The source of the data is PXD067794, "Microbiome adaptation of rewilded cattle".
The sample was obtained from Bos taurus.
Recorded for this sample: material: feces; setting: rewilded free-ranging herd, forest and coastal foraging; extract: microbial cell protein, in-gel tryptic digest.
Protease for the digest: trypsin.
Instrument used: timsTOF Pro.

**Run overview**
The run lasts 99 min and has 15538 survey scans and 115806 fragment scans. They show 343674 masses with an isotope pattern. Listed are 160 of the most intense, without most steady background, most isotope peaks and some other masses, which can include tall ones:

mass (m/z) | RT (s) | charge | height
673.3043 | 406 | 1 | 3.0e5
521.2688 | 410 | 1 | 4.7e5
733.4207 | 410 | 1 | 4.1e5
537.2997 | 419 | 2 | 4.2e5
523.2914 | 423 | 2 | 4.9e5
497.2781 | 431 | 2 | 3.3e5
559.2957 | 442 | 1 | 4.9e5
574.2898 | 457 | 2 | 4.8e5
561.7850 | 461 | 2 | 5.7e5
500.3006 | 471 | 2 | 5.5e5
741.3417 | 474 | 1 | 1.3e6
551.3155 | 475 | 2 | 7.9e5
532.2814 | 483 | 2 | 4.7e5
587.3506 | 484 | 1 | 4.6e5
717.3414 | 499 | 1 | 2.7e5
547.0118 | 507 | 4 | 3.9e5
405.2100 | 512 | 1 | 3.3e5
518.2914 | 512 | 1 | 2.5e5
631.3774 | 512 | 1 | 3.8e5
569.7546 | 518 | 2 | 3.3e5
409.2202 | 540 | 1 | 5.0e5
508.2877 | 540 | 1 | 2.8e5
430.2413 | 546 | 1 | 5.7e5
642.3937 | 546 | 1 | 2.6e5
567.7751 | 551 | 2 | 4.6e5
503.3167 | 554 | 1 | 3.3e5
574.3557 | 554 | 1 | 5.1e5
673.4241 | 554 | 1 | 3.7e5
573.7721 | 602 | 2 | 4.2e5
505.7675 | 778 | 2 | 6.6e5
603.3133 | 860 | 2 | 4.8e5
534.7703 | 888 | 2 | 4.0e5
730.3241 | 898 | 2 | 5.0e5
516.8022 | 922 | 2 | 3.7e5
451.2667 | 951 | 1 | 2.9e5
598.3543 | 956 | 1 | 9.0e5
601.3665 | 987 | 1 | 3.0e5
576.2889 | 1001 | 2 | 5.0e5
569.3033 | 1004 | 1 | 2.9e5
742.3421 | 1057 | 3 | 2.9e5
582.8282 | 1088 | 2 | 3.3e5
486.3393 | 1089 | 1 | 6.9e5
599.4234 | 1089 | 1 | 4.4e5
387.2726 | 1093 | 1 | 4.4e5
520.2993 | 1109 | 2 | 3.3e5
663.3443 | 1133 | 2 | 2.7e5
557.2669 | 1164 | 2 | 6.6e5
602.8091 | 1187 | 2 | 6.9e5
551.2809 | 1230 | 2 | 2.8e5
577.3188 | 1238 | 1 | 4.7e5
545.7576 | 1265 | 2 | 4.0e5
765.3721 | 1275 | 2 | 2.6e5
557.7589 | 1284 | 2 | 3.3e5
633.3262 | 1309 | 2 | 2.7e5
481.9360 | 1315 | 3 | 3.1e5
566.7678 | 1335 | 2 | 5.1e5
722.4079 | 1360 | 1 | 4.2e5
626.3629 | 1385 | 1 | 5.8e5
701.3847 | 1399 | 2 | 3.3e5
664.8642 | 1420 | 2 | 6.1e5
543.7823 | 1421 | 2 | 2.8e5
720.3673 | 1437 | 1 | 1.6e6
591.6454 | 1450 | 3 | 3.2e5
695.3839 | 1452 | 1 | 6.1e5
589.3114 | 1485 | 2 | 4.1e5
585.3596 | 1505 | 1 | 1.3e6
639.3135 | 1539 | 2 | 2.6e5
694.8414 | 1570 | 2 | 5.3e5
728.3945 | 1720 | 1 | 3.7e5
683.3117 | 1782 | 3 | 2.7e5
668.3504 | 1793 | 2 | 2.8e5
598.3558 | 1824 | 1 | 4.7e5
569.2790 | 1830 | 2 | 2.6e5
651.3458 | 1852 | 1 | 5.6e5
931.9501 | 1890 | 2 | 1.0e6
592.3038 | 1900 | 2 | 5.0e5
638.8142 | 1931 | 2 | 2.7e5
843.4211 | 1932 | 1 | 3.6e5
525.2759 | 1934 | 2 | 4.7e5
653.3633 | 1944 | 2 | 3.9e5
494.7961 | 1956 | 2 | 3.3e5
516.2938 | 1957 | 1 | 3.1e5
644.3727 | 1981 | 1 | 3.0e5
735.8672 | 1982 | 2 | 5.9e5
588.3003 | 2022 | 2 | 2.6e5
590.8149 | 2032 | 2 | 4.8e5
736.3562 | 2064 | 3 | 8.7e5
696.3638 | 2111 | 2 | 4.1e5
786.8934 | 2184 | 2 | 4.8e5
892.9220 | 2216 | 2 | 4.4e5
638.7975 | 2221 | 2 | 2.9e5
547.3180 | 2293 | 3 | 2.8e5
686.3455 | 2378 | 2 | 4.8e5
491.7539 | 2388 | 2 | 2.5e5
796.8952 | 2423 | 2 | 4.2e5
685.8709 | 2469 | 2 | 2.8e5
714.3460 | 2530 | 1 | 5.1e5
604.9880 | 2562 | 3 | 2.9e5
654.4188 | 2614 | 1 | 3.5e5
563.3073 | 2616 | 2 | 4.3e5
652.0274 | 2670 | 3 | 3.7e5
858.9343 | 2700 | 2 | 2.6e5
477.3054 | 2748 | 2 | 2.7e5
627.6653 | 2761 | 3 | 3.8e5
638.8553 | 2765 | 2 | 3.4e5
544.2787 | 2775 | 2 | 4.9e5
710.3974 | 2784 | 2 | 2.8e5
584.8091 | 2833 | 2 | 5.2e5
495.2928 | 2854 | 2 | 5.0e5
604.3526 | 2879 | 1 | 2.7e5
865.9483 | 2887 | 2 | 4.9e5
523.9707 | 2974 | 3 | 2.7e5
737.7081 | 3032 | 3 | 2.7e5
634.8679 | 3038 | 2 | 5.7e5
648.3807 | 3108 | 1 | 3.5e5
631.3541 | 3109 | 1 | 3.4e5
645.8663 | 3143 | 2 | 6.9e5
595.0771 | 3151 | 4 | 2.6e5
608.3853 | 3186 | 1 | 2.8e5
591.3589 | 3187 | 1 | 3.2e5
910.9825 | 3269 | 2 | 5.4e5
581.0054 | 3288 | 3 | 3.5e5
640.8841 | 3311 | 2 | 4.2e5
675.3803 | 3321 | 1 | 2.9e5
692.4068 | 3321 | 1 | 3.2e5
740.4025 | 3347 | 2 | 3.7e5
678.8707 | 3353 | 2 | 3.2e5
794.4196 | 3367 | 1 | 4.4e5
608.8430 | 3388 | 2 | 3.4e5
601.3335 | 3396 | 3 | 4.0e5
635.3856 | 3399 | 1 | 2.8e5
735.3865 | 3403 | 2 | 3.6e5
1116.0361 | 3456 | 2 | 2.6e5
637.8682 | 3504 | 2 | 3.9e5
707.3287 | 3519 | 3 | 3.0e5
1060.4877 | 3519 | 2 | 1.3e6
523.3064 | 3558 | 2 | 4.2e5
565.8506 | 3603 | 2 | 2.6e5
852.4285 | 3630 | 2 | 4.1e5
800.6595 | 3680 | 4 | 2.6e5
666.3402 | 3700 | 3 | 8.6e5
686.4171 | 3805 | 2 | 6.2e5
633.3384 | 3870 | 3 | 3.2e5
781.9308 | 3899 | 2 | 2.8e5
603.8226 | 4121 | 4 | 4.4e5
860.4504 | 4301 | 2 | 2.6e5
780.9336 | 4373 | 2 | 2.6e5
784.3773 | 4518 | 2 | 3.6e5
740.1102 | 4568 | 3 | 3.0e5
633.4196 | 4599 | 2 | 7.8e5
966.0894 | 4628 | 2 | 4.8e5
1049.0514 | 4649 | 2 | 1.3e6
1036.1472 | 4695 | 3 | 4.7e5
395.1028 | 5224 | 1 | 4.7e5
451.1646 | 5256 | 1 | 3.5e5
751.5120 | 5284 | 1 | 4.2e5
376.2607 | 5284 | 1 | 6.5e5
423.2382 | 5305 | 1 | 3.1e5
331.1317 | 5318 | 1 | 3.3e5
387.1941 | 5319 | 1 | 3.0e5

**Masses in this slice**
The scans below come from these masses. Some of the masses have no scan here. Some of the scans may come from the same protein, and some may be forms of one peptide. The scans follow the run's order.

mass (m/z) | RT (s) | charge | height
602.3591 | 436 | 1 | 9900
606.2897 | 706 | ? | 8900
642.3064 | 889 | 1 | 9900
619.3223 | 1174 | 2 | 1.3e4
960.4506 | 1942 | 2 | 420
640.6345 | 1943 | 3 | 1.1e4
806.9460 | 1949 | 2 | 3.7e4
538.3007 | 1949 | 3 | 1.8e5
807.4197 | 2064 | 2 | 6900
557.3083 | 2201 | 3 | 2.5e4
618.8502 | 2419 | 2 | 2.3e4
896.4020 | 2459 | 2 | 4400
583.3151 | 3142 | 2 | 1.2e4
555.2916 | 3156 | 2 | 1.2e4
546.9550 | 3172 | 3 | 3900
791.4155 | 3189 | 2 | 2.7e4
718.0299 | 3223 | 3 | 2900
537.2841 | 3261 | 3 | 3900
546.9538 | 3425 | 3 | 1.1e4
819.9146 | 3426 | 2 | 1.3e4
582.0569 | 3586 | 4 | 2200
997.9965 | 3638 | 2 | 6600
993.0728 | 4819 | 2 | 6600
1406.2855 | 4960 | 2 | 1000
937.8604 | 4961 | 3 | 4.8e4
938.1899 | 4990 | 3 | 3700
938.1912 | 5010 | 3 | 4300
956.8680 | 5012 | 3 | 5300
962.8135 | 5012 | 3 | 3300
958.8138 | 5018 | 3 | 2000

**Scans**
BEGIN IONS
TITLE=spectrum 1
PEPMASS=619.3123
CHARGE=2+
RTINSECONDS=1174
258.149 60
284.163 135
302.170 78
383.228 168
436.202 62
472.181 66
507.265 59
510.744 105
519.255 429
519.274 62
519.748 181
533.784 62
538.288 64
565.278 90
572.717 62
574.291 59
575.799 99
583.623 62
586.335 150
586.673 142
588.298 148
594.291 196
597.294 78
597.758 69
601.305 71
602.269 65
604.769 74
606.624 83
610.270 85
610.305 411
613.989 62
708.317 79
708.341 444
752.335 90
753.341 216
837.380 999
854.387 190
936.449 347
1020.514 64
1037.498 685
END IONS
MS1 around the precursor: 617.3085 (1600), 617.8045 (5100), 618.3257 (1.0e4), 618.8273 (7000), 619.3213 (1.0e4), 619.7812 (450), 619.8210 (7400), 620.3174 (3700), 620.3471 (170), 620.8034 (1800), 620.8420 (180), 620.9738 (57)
Possible peptides:
1. TVTVENSQGFR 0.99
Interpreted peaks:
ion	m/z
y7+	837.380
y9+	1037.498
y6+	708.341
y9++	519.255
precursor-H2O++	610.305
y8+	936.449
y5+	594.291
b4-H2O+	383.228
b3-H2O+	284.163
b3+	302.170
y4+	507.265

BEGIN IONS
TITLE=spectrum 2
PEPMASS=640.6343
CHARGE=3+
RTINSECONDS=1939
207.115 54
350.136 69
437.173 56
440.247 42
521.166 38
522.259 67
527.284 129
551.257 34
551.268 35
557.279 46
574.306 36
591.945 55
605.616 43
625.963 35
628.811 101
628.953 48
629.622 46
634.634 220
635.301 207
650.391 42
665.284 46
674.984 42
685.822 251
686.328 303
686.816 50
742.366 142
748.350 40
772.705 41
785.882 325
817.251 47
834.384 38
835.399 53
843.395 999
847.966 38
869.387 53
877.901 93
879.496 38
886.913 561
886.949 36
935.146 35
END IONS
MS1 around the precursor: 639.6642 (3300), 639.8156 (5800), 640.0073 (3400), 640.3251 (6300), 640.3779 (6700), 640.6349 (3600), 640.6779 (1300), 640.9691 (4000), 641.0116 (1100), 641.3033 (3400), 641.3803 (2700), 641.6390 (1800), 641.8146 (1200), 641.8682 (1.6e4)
Possible peptides:
1. FSDSLDSN[+0.9840]SSTQFEVKK 0.95
Interpreted peaks:
ion	m/z
y15++	843.395
y16++	886.913
y14++	785.882
y12++ isotope	686.328
y12++	685.822
precursor-H2O+++	634.634
y13++	742.366
y9++	527.284
y16-H2O++	877.901
b3+	350.136
b4+	437.173
a2+	207.115
b6+	665.284
y5+	650.391
y7++	440.247
y7+	879.496
y15-H2O++	834.384

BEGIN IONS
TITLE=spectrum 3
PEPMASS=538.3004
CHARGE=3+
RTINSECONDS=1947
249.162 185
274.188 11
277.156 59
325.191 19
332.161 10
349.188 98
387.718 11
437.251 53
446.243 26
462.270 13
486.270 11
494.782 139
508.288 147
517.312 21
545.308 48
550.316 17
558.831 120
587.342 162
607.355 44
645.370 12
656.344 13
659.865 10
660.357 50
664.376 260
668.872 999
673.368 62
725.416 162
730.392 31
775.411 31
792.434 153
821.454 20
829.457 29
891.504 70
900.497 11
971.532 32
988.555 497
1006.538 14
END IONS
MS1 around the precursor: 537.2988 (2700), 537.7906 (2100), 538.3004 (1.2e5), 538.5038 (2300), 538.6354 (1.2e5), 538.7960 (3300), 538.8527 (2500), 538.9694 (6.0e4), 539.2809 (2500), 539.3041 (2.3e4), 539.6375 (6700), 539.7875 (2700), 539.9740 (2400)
Possible peptides:
1. YIYGKPVQGVAYVR 0.99
Interpreted peaks:
ion	m/z
y12++	668.872
y9+	988.555
y6+	664.376
a2+	249.162
y13++	725.416
y11++	587.342
y7+	792.434
y4+	508.288
y9++	494.782
y10++	558.831
int YGK	349.188
y8+	891.504
b2+	277.156
y3+	437.251
y12-NH3++	660.357
y5+	607.355
y9-NH3+	971.532
y7-NH3+	775.411
int YGKP	446.243
b7+	821.454
y10-NH3++	550.316
b9+	1006.538
int IYGK	462.270
y2+	274.188
y9-NH3++	486.270

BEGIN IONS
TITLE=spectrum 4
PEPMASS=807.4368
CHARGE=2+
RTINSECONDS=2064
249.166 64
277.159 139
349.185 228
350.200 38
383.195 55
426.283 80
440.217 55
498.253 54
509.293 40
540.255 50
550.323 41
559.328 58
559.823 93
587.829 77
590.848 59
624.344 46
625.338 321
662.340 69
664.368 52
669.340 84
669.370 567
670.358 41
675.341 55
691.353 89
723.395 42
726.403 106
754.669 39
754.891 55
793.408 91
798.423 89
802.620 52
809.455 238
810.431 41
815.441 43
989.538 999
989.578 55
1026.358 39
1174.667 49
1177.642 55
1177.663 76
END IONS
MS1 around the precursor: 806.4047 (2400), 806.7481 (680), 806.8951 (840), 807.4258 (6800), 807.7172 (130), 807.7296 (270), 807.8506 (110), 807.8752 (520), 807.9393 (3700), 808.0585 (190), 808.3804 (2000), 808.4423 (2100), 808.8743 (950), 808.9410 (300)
Compared with scan 3, the neutral mass is about 0.98 Da heavier. Recurring here: that scan's b2+ and y6+. Moved by the same mass, divided by the ion's charge: that scan's y7+ to 793.408, y9+ to 989.538, y10++ to 559.328, y11++ to 587.829, y12++ to 669.370.
Possible peptides:
1. YIYGKPVQ[+0.9840]GVAYVR 0.90
Interpreted peaks:
ion	m/z
y9+	989.538
y12++	669.370
b5+	625.338
b2+	277.159
y7+	793.408
precursor-H2O++	798.423
y11++	587.829
b12-NH3++	662.340
y10++	559.328
int PVQ[+0.9840]G	383.195
b3+	440.217
b11+	1177.642
y6+	664.368
y11+	1174.667

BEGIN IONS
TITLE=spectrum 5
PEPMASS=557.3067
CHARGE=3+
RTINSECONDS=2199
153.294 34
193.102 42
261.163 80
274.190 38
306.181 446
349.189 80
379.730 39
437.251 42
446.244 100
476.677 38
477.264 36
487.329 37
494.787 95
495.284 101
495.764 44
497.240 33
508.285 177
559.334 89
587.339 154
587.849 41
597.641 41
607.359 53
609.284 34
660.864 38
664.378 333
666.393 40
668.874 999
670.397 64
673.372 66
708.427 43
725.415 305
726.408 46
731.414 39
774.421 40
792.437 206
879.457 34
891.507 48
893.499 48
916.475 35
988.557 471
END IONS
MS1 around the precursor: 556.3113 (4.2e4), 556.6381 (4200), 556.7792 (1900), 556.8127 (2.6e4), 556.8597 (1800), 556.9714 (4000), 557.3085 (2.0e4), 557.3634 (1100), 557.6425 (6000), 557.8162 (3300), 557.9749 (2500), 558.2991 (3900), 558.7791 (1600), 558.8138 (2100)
Relative to scan 3, the neutral mass is about 57.02 Da heavier. Shared peaks include scan 3's y6+, y7+, y8+, y9+, y9++, y11++, y12++ and y13++.
Possible peptides:
1. [+57.0215]-YIYGKPVQGVAYVR 0.90
Interpreted peaks:
ion	m/z
y12++	668.874
y9+	988.557
a2+	306.181
y6+	664.378
y13++	725.415
y7+	792.437
y4+	508.285
y11++	587.339
y9++ isotope	495.284
int YGKP	446.244
y9++	494.787
int YGK	349.189
y5+	607.359
y8+	891.507
y3+	437.251
y2+	274.190
b3+	497.240

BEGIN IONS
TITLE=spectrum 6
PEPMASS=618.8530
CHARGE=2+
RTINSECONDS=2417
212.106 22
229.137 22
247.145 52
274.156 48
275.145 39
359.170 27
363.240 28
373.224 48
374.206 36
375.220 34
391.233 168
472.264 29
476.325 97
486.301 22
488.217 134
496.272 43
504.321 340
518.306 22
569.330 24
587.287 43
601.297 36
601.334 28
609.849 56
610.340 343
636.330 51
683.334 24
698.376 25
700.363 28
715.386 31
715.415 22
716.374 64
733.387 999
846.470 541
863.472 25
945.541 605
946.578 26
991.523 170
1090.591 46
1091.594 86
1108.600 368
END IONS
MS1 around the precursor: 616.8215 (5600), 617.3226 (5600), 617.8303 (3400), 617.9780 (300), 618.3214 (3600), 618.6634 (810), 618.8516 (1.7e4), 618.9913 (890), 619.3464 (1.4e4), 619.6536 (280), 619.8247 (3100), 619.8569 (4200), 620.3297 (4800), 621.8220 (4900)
Possible peptides:
1. KYVLPNFEVK 0.99
Interpreted peaks:
ion	m/z
y6+	733.387
y8+	945.541
y7+	846.470
y9+	1108.600
precursor-NH3++	610.340
b4+	504.321
b8+	991.523
b3+	391.233
a4+	476.325
precursor-H2O++	609.849
y5+	636.330
b2-H2O+	274.156
b3-H2O+	373.224
b9+	1090.591
b3-NH3+	374.206
y3+	375.220
a3+	363.240
int PNF	359.170
b6+	715.415
b4-H2O+	486.301

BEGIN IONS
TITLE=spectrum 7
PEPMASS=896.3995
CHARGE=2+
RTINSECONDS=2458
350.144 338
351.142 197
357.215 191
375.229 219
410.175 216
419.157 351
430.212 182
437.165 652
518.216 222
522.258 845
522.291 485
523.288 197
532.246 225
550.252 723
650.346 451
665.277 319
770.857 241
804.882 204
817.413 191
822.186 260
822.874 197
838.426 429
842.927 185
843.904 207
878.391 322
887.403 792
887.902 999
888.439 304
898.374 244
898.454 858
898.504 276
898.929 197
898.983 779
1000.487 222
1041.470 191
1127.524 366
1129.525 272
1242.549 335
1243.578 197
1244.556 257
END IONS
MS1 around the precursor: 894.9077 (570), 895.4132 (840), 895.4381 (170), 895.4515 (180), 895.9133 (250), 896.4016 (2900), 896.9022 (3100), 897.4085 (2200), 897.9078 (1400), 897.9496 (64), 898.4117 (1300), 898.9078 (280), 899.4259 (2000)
Compared with scan 2, this peptide measures about 128.10 Da lighter. Recurring here: scan 2's b4+ and b6+. Moved by the same mass, divided by the ion's charge: scan 2's y5+ to 522.291 (y4+ here), y16++ to 822.874 (y15++ here).
Possible peptides:
1. FSDSLDSN[+0.9840]SSTQFEVK 0.90
Interpreted peaks:
ion	m/z
precursor-NH3++	887.902
a5+	522.258
precursor-H2O++	887.403
b5+	550.252
b4+	437.165
y4+	522.291
y5+	650.346
y7+	838.426
y10+	1127.524
b4-H2O+	419.157
y11+	1242.549
b6+	665.277
b5-H2O+	532.246
y3+	375.229
y15++	822.874
y3-H2O+	357.215

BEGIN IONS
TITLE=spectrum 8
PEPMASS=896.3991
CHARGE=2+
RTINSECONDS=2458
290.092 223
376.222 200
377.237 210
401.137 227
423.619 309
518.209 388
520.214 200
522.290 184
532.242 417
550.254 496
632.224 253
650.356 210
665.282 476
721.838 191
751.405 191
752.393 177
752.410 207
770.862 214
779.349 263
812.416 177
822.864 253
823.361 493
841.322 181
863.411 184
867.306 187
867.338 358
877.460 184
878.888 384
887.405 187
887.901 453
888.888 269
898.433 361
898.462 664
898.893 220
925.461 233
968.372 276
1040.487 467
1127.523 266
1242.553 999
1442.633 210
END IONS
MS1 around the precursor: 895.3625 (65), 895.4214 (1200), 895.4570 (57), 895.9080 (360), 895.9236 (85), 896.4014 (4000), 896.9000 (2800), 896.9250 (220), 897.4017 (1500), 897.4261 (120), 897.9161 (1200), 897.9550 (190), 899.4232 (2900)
The same precursor as scan 7 and at about the same time. Shared peaks include that scan's b5+, b6+, y4+, y5+, y10+, y11+ and y15++.
Possible peptides:
1. FSDSLDSN[+0.9840]SSTQFEVK 0.99
Interpreted peaks:
ion	m/z
y11+	1242.553
b5+	550.254
y15++ isotope	823.361
b6+	665.282
y9+	1040.487
precursor-NH3++	887.901
b5-H2O+	532.242
b8+	867.338
y10+	1127.523
y14++	779.349
y15++	822.864
y8+	925.461
y5+	650.356
y13++	721.838
y6+	751.405
precursor-H2O++	887.405
y4+	522.290

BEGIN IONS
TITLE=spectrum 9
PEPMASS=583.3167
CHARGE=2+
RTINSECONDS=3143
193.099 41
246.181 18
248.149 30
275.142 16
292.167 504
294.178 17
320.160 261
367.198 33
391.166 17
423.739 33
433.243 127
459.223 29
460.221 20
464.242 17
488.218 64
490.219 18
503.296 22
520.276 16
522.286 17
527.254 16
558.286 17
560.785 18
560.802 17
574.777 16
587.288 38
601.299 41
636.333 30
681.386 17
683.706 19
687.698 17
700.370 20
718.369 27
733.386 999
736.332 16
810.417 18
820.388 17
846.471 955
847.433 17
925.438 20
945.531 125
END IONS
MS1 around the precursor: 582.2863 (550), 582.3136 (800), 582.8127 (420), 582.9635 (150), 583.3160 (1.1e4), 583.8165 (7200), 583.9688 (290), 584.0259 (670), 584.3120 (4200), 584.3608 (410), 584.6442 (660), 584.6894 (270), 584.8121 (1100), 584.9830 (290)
Compared with scan 6, the neutral mass is about 71.07 Da lighter. Recurring here: that scan's y5+, y6+, y7+ and y8+. Moved by the same mass: that scan's b3+ to 320.160 (b2+ here), b4+ to 433.243 (b3+ here).
Possible peptides:
1. [+57.0215]-YVLPNFEVK 0.85
Interpreted peaks:
ion	m/z
y6+	733.386
y7+	846.471
a2+	292.167
b2+	320.160
b3+	433.243
y8+	945.531
a1+	193.099
y6++	367.198
y7++	423.739
y5+	636.333
y2+	246.181
y4+	522.286

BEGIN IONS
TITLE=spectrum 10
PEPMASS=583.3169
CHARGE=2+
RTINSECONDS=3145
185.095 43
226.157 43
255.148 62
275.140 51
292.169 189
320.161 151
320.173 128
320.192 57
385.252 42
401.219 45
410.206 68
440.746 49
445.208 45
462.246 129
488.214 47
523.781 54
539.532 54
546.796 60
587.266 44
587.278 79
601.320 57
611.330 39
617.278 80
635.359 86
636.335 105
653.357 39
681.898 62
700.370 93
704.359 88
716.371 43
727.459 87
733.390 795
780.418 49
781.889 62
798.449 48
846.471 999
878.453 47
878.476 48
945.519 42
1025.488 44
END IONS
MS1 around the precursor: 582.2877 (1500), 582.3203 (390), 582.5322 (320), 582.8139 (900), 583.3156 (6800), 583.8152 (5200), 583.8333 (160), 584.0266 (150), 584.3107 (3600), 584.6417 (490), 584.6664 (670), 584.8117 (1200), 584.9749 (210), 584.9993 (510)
Possible peptides:
1. [+57.0215]-YVLPNFEVK 0.35
Interpreted peaks:
ion	m/z
y7+	846.471
y6+	733.390
a2+	292.169
b2+	320.161
y5+	636.335
int PNFE	488.214
y6-NH3+	716.371

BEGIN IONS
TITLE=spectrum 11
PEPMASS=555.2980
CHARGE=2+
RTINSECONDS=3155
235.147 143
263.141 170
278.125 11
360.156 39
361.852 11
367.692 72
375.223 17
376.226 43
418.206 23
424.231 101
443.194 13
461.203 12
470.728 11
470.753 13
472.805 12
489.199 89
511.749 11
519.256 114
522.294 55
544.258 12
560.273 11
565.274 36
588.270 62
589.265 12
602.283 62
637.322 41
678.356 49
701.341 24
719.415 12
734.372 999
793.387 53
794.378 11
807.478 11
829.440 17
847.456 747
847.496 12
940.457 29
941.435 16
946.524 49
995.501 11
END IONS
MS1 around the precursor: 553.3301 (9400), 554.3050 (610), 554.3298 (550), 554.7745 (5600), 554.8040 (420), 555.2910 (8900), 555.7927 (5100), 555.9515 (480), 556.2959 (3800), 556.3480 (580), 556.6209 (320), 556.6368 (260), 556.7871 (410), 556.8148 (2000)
Possible peptides:
1. YVLPN[+0.9840]FEVK 0.99
Interpreted peaks:
ion	m/z
y6+	734.372
y7+	847.456
b2+	263.141
a2+	235.147
y7++	424.231
int PN[+0.9840]FE	489.199
y6++	367.692
int PN[+0.9840]FEV	588.270
y4+	522.294
y8+	946.524
b3+	376.226
y5+	637.322
int PN[+0.9840]F	360.156
y7-H2O+	829.440
y3+	375.223

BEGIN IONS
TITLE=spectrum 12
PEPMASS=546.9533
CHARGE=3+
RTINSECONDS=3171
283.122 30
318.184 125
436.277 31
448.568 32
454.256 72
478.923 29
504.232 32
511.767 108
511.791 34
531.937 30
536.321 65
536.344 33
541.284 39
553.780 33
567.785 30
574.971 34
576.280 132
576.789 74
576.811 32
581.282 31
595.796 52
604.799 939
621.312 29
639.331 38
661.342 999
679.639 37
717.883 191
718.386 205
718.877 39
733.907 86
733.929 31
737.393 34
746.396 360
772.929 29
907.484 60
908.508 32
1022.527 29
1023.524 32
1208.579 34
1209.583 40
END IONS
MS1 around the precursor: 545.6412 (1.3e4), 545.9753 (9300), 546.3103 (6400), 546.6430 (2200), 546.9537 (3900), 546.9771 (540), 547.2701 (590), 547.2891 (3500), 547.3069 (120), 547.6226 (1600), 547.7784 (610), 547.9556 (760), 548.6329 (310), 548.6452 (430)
Possible peptides:
1. FGLLGEDGEK[+57.0215]TFLR 0.55
2. FGLLGEDGE[+57.0215]KTFLR 0.15
These differ only in where the modification sits.
Interpreted peaks (first sequence):
ion	m/z
y11++	661.342
y10++	604.799
y13++	746.396
y12++ isotope	718.386
y12++	717.883
b3+	318.184
y8++	511.767
y7++	454.256
y4+	536.321
y10-H2O++	595.796
y10+ isotope	1209.583
precursor-NH3+++	541.284
y10+	1208.579
y13-H2O++	737.393
y8+ isotope	1023.524
y12+++	478.923
y8+	1022.527

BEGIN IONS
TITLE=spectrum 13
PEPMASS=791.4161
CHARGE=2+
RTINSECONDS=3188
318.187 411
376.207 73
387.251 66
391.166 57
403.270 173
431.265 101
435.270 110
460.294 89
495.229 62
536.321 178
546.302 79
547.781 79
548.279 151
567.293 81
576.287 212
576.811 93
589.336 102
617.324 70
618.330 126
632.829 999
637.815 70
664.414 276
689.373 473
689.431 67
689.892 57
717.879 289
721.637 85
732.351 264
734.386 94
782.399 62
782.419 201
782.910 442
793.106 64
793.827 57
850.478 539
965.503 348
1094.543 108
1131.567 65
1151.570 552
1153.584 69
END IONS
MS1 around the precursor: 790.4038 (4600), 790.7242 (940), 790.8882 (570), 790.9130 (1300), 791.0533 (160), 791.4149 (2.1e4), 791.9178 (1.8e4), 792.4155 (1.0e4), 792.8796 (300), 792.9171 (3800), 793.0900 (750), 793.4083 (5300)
Possible peptides:
1. FGLLGEDGEKTFLR 0.99
Interpreted peaks:
ion	m/z
y11++	632.829
y10+	1151.570
y7+	850.478
y12++	689.373
precursor-NH3++	782.910
b3+	318.187
y8+	965.503
y13++	717.879
y5+	664.414
b7+	732.351
y10++	576.287
precursor-H2O++	782.419
y4+	536.321
a4+	403.270
y3+	435.270
y9+	1094.543
a6+	589.336
b4+	431.265
y9++	547.781
b6+	617.324

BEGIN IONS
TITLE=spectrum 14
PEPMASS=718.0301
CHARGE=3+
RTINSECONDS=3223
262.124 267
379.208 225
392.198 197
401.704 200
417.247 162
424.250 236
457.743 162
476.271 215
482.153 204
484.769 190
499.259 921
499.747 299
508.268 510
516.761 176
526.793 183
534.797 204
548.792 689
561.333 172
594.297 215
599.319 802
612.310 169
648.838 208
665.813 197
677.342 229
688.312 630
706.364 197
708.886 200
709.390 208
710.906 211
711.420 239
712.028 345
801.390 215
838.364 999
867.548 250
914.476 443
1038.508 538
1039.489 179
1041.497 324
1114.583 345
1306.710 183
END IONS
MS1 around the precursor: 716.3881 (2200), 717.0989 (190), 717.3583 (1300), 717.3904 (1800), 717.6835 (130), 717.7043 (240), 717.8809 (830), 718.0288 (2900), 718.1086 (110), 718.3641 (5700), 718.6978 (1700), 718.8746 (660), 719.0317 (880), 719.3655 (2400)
Possible peptides:
1. M[+15.9949]RPATDILTVTVEN[+0.9840]SQGFR 0.75
2. MRP[+15.9949]ATDILTVTVEN[+0.9840]SQGFR 0.05
3. M[+15.9949]RPATDILTVTVENSQ[+0.9840]GFR 0.05
These differ only in where the modification sits.
Interpreted peaks (first sequence):
ion	m/z
y7+	838.364
b9-H2O++	499.259
b11-H2O++	599.319
b10-H2O++	548.792
b6+	688.312
b9++	508.268
b8+	914.476
precursor-H2O+++	712.028
b10+	1114.583
b9-NH3++	499.747
y3+	379.208
y5+	594.297
b7+	801.390
b7-H2O++	392.198
b8++	457.743

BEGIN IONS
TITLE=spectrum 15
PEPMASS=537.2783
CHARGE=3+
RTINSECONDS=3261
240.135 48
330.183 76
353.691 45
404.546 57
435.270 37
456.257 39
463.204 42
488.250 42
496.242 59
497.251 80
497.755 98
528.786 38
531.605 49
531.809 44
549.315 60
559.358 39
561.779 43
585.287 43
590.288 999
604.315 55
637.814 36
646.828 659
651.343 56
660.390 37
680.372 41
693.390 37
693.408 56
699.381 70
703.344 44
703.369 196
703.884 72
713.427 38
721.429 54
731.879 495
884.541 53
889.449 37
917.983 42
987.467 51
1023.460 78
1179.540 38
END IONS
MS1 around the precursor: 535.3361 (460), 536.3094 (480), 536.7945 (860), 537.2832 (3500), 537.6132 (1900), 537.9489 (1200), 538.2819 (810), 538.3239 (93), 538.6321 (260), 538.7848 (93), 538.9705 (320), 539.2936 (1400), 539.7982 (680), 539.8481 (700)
Against scan 13, this peptide measures about 28.00 Da heavier. Recurring here: scan 13's y3+. Moved by the same mass, divided by the ion's charge: scan 13's y9++ to 561.779, y10++ to 590.288, y11++ to 646.828, y12++ to 703.369, y13++ to 731.879.
Possible peptides:
1. FGLLGEDGEKT[+27.9949]FLR 0.85
Interpreted peaks:
ion	m/z
y10++	590.288
y11++	646.828
y13++	731.879
y12++	703.369
y8++ isotope	497.755
y8++	497.251
precursor-NH3+++	531.605
y9++	561.779
y8-H2O++	488.250
y3+	435.270
y11-H2O++	637.814

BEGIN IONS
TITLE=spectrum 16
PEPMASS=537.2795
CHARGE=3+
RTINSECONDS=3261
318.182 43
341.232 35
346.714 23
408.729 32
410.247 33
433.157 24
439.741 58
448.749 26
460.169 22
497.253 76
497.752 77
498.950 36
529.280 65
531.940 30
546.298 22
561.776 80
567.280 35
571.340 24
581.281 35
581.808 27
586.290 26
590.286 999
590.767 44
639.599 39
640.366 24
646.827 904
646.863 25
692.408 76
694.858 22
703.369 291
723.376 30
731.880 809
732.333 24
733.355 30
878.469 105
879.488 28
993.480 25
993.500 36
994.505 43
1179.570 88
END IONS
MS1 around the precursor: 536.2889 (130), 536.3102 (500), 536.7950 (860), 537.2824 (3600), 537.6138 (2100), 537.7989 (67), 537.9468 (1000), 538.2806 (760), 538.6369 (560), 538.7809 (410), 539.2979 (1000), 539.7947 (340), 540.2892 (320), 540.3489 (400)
The same precursor as scan 15 and at about the same time. Shared peaks include scan 15's y8++, y9++, y10++, y11++, y12++ and y13++.
Possible peptides:
1. FGLLGEDGEKT[+27.9949]FLR 0.85
Interpreted peaks:
ion	m/z
y10++	590.286
y11++	646.827
y13++	731.880
y12++	703.369
y7+	878.469
y10+	1179.570
y9++	561.776
y8++ isotope	497.752
y8++	497.253
y5+	692.408
y7++	439.741
b3+	318.182
y8+ isotope	994.505
y8+	993.500
y10-H2O++	581.281
y4-H2O+	546.298
y12-NH3++	694.858

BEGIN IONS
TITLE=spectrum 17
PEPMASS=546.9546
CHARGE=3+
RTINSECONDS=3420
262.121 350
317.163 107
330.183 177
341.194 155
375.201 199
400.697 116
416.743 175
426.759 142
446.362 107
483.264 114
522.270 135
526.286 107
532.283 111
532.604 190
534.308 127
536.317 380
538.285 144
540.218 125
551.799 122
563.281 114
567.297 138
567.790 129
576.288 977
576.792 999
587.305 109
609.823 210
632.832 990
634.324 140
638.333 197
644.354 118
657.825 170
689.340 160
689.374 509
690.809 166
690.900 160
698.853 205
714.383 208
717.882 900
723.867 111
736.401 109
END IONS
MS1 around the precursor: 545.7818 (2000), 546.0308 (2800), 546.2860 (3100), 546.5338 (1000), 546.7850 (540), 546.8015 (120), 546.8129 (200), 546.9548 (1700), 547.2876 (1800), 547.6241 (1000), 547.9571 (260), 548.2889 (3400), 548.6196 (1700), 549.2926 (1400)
Possible peptides:
1. [+57.0215]-FGLLGEDGEKTFLR 0.35
Interpreted peaks:
ion	m/z
y10++ isotope	576.792
y11++	632.832
y10++	576.288
y13++	717.882
y12++	689.374
y4+	536.317
b2+	262.121
b3+	375.201
y7-H2O++	416.743
y8++	483.264
b13-H2O++	723.867

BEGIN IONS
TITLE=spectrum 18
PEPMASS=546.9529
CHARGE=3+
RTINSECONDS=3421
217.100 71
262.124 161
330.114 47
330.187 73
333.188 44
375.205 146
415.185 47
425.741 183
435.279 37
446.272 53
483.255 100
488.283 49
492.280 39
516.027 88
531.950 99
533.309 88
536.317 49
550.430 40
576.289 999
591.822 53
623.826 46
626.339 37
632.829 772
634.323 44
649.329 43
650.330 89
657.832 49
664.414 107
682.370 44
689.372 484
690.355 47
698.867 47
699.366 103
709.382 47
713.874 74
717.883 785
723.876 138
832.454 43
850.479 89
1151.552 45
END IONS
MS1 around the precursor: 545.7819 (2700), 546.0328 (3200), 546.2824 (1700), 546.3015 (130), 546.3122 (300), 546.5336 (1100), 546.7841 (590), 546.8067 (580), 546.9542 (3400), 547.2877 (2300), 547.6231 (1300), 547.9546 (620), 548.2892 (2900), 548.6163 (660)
Compared with scan 13, this peptide measures about 57.02 Da heavier. The peaks in common include scan 13's y4+, y5+, y7+, y10++, y11++, y12++ and y13++. Moved by the same mass: that scan's b3+ to 375.205, b4+ to 488.283.
Possible peptides:
1. [+57.0215]-FGLLGEDGEKTFLR 0.85
Interpreted peaks:
ion	m/z
y10++	576.289
y13++	717.883
y11++	632.829
y12++	689.372
y7++	425.741
b3+	375.205
y5+	664.414
y8++	483.255
y7+	850.479
b4+	488.283
y4+	536.317
int LGED	415.185
y11-H2O++	623.826

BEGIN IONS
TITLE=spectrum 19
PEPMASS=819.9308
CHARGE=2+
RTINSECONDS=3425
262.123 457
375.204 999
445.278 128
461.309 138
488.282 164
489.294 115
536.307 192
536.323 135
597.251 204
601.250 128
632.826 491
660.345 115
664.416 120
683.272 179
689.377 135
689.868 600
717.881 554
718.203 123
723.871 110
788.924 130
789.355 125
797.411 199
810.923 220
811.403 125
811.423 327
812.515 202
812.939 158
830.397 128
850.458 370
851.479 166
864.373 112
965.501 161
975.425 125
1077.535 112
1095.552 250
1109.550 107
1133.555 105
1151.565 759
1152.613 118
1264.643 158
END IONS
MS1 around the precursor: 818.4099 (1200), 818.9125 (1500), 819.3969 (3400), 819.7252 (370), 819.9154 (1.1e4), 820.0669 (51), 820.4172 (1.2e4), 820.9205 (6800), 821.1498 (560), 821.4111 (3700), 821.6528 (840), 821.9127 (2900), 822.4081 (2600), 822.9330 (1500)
Same neutral mass as scan 18, in a different charge state and at about the same time. Recurring here: that scan's b3+, b4+, y4+, y5+, y11++, y12++ and y13++.
Possible peptides:
1. [+57.0215]-FGLLGEDGEKTFLR 0.90
Interpreted peaks:
ion	m/z
b3+	375.204
y10+	1151.565
y13++	717.881
y11++	632.826
b2+	262.123
precursor-NH3++	811.423
precursor-H2O++	810.923
b4+	488.282
y8+	965.501
y11+	1264.643
y4+	536.323
y12++	689.377
b9+	975.425
y5+	664.416
y9-NH3+	1077.535
b13-H2O++	723.871
y10-H2O+	1133.555

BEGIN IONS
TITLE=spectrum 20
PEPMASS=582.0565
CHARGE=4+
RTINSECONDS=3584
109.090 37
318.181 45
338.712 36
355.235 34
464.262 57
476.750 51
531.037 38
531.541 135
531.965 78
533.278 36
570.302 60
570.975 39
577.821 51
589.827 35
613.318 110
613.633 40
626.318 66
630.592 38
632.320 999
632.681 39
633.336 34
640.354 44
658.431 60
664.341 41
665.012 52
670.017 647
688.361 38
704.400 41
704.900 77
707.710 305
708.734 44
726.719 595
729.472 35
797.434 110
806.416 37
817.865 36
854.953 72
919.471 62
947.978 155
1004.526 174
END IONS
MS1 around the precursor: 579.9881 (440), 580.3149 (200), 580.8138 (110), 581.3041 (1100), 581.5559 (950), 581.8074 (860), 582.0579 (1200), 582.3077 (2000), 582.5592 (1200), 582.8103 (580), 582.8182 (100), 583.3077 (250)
Compared with scan 13, the neutral mass is about 743.38 Da heavier. Shared peaks include that scan's b3+. Shifted by that mass, divided by the ion's charge: that scan's y9++ to 919.471 (y16++ here), y10++ to 947.978 (y17++ here), y11++ to 1004.526 (y18++ here).
Possible peptides:
1. FGLLGEDGEKTFLRGLESQTK 0.99
Interpreted peaks:
ion	m/z
y17+++	632.320
y18+++	670.017
y20+++	726.719
y19+++	707.710
y18++	1004.526
y17++	947.978
y14++	797.434
y16+++	613.318
y14+++	531.965
y15++	854.953
y16++	919.471
y15+++	570.302
b3+	318.181
y11++	640.354
y12++	704.400
y6-NH3+	688.361
y19++++	531.037
y10++	589.827

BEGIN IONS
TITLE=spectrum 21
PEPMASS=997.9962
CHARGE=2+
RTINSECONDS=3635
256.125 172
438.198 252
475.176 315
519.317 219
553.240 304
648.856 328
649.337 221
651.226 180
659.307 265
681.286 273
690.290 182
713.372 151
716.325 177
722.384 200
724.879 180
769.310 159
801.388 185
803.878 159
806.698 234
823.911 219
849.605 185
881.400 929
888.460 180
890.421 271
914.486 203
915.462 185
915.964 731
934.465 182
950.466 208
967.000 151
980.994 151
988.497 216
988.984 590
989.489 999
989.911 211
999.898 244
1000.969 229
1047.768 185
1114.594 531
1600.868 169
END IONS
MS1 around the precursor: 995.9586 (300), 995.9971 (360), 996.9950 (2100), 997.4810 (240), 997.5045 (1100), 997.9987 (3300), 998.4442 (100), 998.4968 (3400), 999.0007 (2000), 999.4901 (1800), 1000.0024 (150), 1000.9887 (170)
Possible peptides:
1. M[+15.9949]RPATDILTVTVENSQGF 0.75
Interpreted peaks:
ion	m/z
precursor-NH3++	989.489
y8+	881.400
y17-NH3++	915.964
precursor-H2O++	988.984
b10+	1114.594
b12-H2O++	648.856
y6+	681.286
y4+	438.198
b12-NH3++	649.337
b8+	914.486
b13++	722.384
b7+	801.388
b17++	915.462
b13-H2O++	713.372

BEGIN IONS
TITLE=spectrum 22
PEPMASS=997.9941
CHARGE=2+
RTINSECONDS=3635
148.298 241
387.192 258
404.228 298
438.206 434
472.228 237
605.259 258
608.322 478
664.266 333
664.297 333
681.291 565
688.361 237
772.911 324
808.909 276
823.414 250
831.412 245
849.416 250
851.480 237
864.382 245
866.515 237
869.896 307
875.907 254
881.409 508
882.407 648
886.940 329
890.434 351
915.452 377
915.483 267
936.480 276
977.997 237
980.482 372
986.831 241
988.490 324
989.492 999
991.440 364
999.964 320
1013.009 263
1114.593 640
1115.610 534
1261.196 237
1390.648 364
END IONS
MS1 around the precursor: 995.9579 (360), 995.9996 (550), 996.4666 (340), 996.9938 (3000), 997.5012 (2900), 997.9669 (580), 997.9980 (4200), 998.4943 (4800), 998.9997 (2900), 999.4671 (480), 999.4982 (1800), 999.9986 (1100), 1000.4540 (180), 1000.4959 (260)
Possible peptides:
1. M[+15.9949]RPATDILTVTVENSQGF 0.55
Interpreted peaks:
ion	m/z
precursor-NH3++	989.492
b10+	1114.593
y6+	681.291
y8+	881.409
b11++	608.322
y4+	438.206
b17++	915.452
y9+	980.482
y6-NH3+	664.266
b16++	886.940
y17-H2O++	915.483
y8-NH3+	864.382
b4+	472.228

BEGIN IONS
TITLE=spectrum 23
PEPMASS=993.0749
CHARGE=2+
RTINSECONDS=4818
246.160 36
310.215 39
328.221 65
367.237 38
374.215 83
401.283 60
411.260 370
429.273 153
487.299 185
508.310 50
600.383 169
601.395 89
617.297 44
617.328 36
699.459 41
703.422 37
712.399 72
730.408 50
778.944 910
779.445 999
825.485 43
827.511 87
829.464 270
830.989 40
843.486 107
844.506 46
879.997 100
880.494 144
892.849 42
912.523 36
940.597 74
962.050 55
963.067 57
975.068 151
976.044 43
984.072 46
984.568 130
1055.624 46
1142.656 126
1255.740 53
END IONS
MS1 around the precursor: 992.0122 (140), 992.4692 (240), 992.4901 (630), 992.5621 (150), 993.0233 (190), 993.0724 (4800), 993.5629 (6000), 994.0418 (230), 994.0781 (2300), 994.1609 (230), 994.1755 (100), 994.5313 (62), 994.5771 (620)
Possible peptides:
1. ILTTPGFLSDIQVIIQAR 0.99
Interpreted peaks:
ion	m/z
y14++ isotope	779.445
y14++	778.944
b4-H2O+	411.260
y15++	829.464
y4+	487.299
y5+	600.383
b4+	429.273
y16++ isotope	880.494
precursor-NH3++	984.568
y10+	1142.656
b8+	843.486
y16++	879.997
y7+	827.511
y3+	374.215
y8+	940.597
b7-H2O+	712.399
b3+	328.221
y11+	1255.740
b5-H2O+	508.310
b7+	730.408
precursor-H2O++	984.072
y9+	1055.624
int PGFLSD	617.297
b8-H2O+	825.485
y6+	699.459
b3-H2O+	310.215
y2+	246.160
b9-H2O+	912.523

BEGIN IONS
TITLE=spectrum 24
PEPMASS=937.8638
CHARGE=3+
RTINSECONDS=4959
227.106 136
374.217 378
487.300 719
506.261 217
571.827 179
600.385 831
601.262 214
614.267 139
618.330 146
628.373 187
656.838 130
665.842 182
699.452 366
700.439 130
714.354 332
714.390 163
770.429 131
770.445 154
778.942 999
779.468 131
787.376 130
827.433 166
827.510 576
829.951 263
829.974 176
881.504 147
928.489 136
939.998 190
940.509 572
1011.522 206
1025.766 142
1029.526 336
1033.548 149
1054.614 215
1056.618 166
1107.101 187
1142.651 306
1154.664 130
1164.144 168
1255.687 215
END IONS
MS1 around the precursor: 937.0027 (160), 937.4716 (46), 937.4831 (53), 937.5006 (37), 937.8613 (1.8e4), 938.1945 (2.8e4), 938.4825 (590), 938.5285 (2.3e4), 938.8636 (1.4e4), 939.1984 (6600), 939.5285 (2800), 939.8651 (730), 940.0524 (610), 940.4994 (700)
Relative to scan 23, this peptide measures about 826.43 Da heavier. Shared peaks include that scan's y3+, y4+, y5+, y6+, y7+, y10+ and y14++. Shifted by that mass: that scan's b3+ to 1154.664 (b10+ here), b4+ to 1255.687 (b11+ here).
Possible peptides:
1. IIPENPYILTTPGFLSDIQVIIQAR 0.90
Interpreted peaks:
ion	m/z
y14++	778.942
y5+	600.385
y4+	487.300
y7+	827.510
b8+	940.509
y3+	374.217
y6+	699.452
y10+	1142.651
b11+	1255.687
int PENPY	601.262
y11++	628.373
y10++	571.827
b7+	827.433
y14-NH3++	770.429
b10+	1154.664

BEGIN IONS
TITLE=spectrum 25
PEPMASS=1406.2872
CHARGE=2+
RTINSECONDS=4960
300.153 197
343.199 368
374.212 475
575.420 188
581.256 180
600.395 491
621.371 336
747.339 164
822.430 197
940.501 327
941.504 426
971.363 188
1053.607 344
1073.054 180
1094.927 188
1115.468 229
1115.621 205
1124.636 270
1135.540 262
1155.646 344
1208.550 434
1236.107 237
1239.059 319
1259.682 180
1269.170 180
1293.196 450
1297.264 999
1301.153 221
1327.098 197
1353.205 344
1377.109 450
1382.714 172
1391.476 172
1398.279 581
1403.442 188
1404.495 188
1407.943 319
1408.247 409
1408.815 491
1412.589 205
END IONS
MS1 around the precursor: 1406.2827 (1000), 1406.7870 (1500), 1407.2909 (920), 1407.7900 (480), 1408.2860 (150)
The same neutral mass as scan 24, at another charge and at about the same time. The peaks in common include scan 24's b8+, y3+ and y5+.
Possible peptides:
1. IIPENPYILTTPGFLSDIQVIIQAR 0.60
Interpreted peaks:
ion	m/z
y5+	600.395
y3+	374.212
y23++	1293.196
b9+	1053.607
b8+	940.501
y10-H2O+	1124.636

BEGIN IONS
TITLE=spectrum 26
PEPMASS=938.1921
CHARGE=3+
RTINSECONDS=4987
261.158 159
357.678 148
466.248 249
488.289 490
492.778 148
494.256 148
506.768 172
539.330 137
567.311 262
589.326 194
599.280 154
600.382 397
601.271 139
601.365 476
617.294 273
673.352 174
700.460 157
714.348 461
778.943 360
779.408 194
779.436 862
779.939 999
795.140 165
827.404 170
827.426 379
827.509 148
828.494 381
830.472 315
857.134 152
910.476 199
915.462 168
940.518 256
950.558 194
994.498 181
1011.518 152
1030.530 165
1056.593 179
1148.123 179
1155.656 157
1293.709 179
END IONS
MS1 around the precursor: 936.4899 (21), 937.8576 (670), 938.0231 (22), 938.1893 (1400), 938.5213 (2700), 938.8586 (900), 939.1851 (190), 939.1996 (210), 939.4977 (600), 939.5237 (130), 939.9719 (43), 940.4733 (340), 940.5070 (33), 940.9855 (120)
Against scan 24, the neutral mass is about 0.98 Da heavier. Shared peaks include scan 24's b7+ and b8+. Moved by the same mass, divided by the ion's charge: scan 24's y4+ to 488.289, y5+ to 601.365, y7+ to 828.494, y14++ to 779.436.
Possible peptides:
1. IIPENPYILTTPGFLSDIQVIIQ[+0.9840]AR 0.80
Interpreted peaks:
ion	m/z
y14++ isotope	779.939
y14++	779.436
y4+	488.289
y5+	601.365
int PENPYI	714.348
y7+	828.494
b7+	827.426
int PGFLSD	617.294
b5+	567.311
b8+	940.518
y9+	1056.593
y23++	1293.709

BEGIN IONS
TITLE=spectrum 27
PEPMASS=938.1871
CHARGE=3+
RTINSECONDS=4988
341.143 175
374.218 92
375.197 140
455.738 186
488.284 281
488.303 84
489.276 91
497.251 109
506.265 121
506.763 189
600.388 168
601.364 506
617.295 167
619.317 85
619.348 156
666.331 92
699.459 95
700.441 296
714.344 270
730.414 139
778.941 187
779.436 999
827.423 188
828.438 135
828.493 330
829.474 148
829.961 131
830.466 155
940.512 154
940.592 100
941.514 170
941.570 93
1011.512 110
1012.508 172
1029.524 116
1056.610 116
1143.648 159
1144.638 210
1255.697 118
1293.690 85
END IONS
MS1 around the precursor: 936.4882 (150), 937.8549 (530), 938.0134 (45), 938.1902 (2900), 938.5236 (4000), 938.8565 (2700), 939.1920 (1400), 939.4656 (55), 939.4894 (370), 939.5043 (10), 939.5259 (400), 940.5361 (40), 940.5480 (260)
Compared with scan 24, the neutral mass is about 0.97 Da heavier. Shared peaks include scan 24's b7+, b8+ and b11+. Shifted by that mass, divided by the ion's charge: scan 24's y3+ to 375.197, y5+ to 601.364, y7+ to 828.493, y14++ to 779.436.
Possible peptides:
1. IIPENPYILTTPGFLSDIQVIIQ[+0.9840]AR 0.95
Interpreted peaks:
ion	m/z
y14++	779.436
y5+	601.364
y7+	828.493
y6+	700.441
y4+	488.284
int PENPYI	714.344
b7+	827.423
int PEN	341.143
b8+ isotope	941.514
int PGFLSD	617.295
y10+	1143.648
y15++ isotope	830.466
b8+	940.512
y3+	375.197
y15++	829.961
b11+	1255.697
y9+	1056.610
y8+	941.570
y23++	1293.690

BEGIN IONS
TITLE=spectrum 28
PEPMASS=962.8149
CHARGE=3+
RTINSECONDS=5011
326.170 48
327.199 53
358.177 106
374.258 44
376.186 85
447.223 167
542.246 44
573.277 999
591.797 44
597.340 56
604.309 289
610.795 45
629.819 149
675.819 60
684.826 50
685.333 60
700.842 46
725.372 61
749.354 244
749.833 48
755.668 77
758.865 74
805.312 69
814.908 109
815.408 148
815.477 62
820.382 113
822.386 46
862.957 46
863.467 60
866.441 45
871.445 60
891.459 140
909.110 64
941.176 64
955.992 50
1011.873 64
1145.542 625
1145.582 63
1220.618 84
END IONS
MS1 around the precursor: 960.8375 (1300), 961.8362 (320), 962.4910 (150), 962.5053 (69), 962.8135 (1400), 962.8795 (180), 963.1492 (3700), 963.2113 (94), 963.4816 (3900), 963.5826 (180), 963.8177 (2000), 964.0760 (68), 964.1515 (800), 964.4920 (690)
Possible peptides:
1. EVFAPFSIFQDSFLIPDISEP[+15.9949]GTWK 0.20
2. EVFAPFSIFQDSFLIPDISEPGTW[+15.9949]K 0.15
These differ only in where the modification sits.
Interpreted peaks (first sequence):
ion	m/z
y10++	573.277
y10+	1145.542
y5+	604.309
b4+	447.223
y11++	629.819
b8+	891.459
y7+	820.382
b3-H2O+	358.177
b3+	376.186
a8+	863.467
int IPD	326.170
int PDISE	542.246

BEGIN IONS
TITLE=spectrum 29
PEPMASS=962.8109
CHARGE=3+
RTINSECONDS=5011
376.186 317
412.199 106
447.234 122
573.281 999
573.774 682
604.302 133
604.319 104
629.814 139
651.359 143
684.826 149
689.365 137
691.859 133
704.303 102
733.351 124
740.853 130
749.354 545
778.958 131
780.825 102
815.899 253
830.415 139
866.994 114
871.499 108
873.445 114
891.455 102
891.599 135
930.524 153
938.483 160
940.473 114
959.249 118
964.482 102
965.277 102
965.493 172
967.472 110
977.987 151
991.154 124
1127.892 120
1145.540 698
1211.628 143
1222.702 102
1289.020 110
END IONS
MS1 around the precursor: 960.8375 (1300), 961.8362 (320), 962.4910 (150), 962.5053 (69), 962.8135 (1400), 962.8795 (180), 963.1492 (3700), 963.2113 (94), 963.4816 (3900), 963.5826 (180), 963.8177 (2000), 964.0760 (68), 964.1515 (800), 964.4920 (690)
Possible peptides:
1. EVFAPFSIFQDSFLIPDISEP[+15.9949]GTWK 0.15
2. EVFAPFSIFQDSFLIPDISEPGTW[+15.9949]K 0.15
These differ only in where the modification sits.
Interpreted peaks (first sequence):
ion	m/z
y10++	573.281
y10+	1145.540
b3+	376.186
y11++	629.814
y5+	604.302
y6+	733.351
b8-H2O+	873.445
b8+	891.455

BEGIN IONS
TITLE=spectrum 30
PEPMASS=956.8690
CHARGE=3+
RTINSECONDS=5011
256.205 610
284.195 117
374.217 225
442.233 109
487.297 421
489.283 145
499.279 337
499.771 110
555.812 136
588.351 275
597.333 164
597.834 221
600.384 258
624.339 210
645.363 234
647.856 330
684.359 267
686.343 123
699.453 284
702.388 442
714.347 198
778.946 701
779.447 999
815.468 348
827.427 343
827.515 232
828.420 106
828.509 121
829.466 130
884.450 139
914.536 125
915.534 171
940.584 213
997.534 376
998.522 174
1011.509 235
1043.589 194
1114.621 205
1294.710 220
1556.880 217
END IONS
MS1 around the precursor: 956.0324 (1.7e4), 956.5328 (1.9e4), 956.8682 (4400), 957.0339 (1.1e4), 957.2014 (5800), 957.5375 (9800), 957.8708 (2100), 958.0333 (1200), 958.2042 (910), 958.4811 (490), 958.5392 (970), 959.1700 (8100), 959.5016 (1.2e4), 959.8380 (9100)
Compared with scan 24, this peptide measures about 57.02 Da heavier. The peaks in common include scan 24's y3+, y4+, y5+, y6+, y7+ and y14++. Shifted by that mass: scan 24's b7+ to 884.450, b8+ to 997.534.
Possible peptides:
1. [+57.0215]-IIPENPYILTTPGFLSDIQVIIQAR 0.70
Interpreted peaks:
ion	m/z
y14++ isotope	779.447
y14++	778.946
a2+	256.205
y4+	487.297
b8+	997.534
y6+	699.453
y5+	600.384
y7+	827.515
y3+	374.217
b11-H2O+	1294.710
y14+	1556.880
y8+	940.584
b5+	624.339
y20-NH3++	1114.621
int PENPYI	714.347
b7+	884.450
y15++	829.466
b2+	284.195

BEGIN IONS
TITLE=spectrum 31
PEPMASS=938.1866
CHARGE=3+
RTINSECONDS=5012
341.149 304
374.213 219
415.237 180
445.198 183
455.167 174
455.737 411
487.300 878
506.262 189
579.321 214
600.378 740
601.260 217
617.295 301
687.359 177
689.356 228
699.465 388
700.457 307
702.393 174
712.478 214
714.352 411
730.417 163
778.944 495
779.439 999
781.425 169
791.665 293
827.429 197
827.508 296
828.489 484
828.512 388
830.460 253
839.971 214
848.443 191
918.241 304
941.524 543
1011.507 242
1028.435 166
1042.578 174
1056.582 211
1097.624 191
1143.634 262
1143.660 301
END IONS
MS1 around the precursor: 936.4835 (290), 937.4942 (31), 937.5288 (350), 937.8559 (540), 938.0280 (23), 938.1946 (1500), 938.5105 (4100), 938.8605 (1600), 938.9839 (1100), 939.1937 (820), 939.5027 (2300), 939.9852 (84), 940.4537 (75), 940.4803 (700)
Same precursor as scan 27 and at about the same time. A modification may sit on another residue here, which would move the fragments between the two sites. Recurring here: that scan's b7+, y7+, y10+ and y14++.
Possible peptides:
1. IIPENPYILTTPGFLSDIQ[+0.9840]VIIQAR 0.85
Interpreted peaks:
ion	m/z
y14++	779.439
y4+	487.300
y5+	600.378
y7+	828.489
int PGFLSD	617.295
y10+	1143.634
y3+	374.213
int PENPY	601.260
b7+	827.429
y12++	702.393

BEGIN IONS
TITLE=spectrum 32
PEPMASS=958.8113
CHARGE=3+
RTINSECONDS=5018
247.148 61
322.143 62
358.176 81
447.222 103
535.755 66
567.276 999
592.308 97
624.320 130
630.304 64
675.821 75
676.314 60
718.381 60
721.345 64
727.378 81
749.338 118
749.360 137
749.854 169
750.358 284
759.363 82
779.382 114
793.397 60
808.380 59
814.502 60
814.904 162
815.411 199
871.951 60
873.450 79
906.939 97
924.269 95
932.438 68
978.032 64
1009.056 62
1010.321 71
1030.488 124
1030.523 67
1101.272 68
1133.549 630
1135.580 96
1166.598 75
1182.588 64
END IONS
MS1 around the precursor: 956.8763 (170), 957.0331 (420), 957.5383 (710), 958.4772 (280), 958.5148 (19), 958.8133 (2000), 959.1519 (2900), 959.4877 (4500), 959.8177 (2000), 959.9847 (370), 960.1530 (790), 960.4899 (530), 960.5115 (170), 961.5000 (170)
Possible peptides:
1. EVFAPFSIFQDSFLIPDISEPGTW[+3.9949]K 0.35
Interpreted peaks:
ion	m/z
y10++	567.276
y10+	1133.549
b4+	447.222
y5+	592.308
b3-H2O+	358.176
b8-H2O+	873.450
b10+	1166.598
y6+	721.345
y7+	808.380

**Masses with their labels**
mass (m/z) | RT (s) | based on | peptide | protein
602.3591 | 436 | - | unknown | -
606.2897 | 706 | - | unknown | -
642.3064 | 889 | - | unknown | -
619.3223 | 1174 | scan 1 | TVTVENSQGFR | C4
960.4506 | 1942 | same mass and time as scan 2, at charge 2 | FSDSLDSN[+0.9840]SSTQFEVKK | C4
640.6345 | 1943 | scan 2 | FSDSLDSN[+0.9840]SSTQFEVKK | C4
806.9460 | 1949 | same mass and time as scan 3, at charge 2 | YIYGKPVQGVAYVR | C4
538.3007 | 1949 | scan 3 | YIYGKPVQGVAYVR | C4
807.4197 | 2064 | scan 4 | YIYGKPVQ[+0.9840]GVAYVR | C4
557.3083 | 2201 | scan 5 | [+57.0215]-YIYGKPVQGVAYVR | C4
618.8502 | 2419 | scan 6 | KYVLPNFEVK | C4
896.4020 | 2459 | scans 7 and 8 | FSDSLDSN[+0.9840]SSTQFEVK | C4
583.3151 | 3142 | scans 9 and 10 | [+57.0215]-YVLPNFEVK | C4
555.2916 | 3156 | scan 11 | YVLPN[+0.9840]FEVK | C4
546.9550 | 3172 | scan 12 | FGLLGEDGEK[+57.0215]TFLR (uncertain) | C4, if the peptide is right
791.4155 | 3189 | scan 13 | FGLLGEDGEKTFLR | C4
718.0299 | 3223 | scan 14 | M[+15.9949]RPATDILTVTVEN[+0.9840]SQGFR (site uncertain) | C4
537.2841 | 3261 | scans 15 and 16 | FGLLGEDGEKT[+27.9949]FLR | C4
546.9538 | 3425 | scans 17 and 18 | [+57.0215]-FGLLGEDGEKTFLR | C4
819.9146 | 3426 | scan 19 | [+57.0215]-FGLLGEDGEKTFLR | C4
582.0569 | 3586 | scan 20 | FGLLGEDGEKTFLRGLESQTK | C4
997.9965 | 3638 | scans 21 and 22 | M[+15.9949]RPATDILTVTVENSQGF (uncertain) | C4, if the peptide is right
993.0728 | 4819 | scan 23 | ILTTPGFLSDIQVIIQAR | C4
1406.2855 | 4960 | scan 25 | IIPENPYILTTPGFLSDIQVIIQAR (uncertain) | C4, if the peptide is right
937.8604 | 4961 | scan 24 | IIPENPYILTTPGFLSDIQVIIQAR | C4
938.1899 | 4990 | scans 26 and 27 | IIPENPYILTTPGFLSDIQVIIQ[+0.9840]AR | C4
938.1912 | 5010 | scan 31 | IIPENPYILTTPGFLSDIQ[+0.9840]VIIQAR | C4
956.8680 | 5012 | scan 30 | [+57.0215]-IIPENPYILTTPGFLSDIQVIIQAR (uncertain) | C4, if the peptide is right
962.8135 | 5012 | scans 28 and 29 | EVFAPFSIFQDSFLIPDISEP[+15.9949]GTWK (only a guess) | C4, if the peptide is right
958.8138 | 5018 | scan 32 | EVFAPFSIFQDSFLIPDISEPGTW[+3.9949]K (only a guess) | C4, if the peptide is right

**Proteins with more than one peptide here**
- Scans 1, 2, 3, 4, 5, 6, 7, 8, 9, 11, 13, 14, 15, 16, 18, 19, 20, 23, 24, 27 and 31: 11 peptides of Complement C4 (C4, P01030). These scans cover residues 166-184 and 218-303 of its 1741 residues. Scans 10, 12, 17, 21, 22, 25, 26, 28, 29, 30 and 32 may belong here too.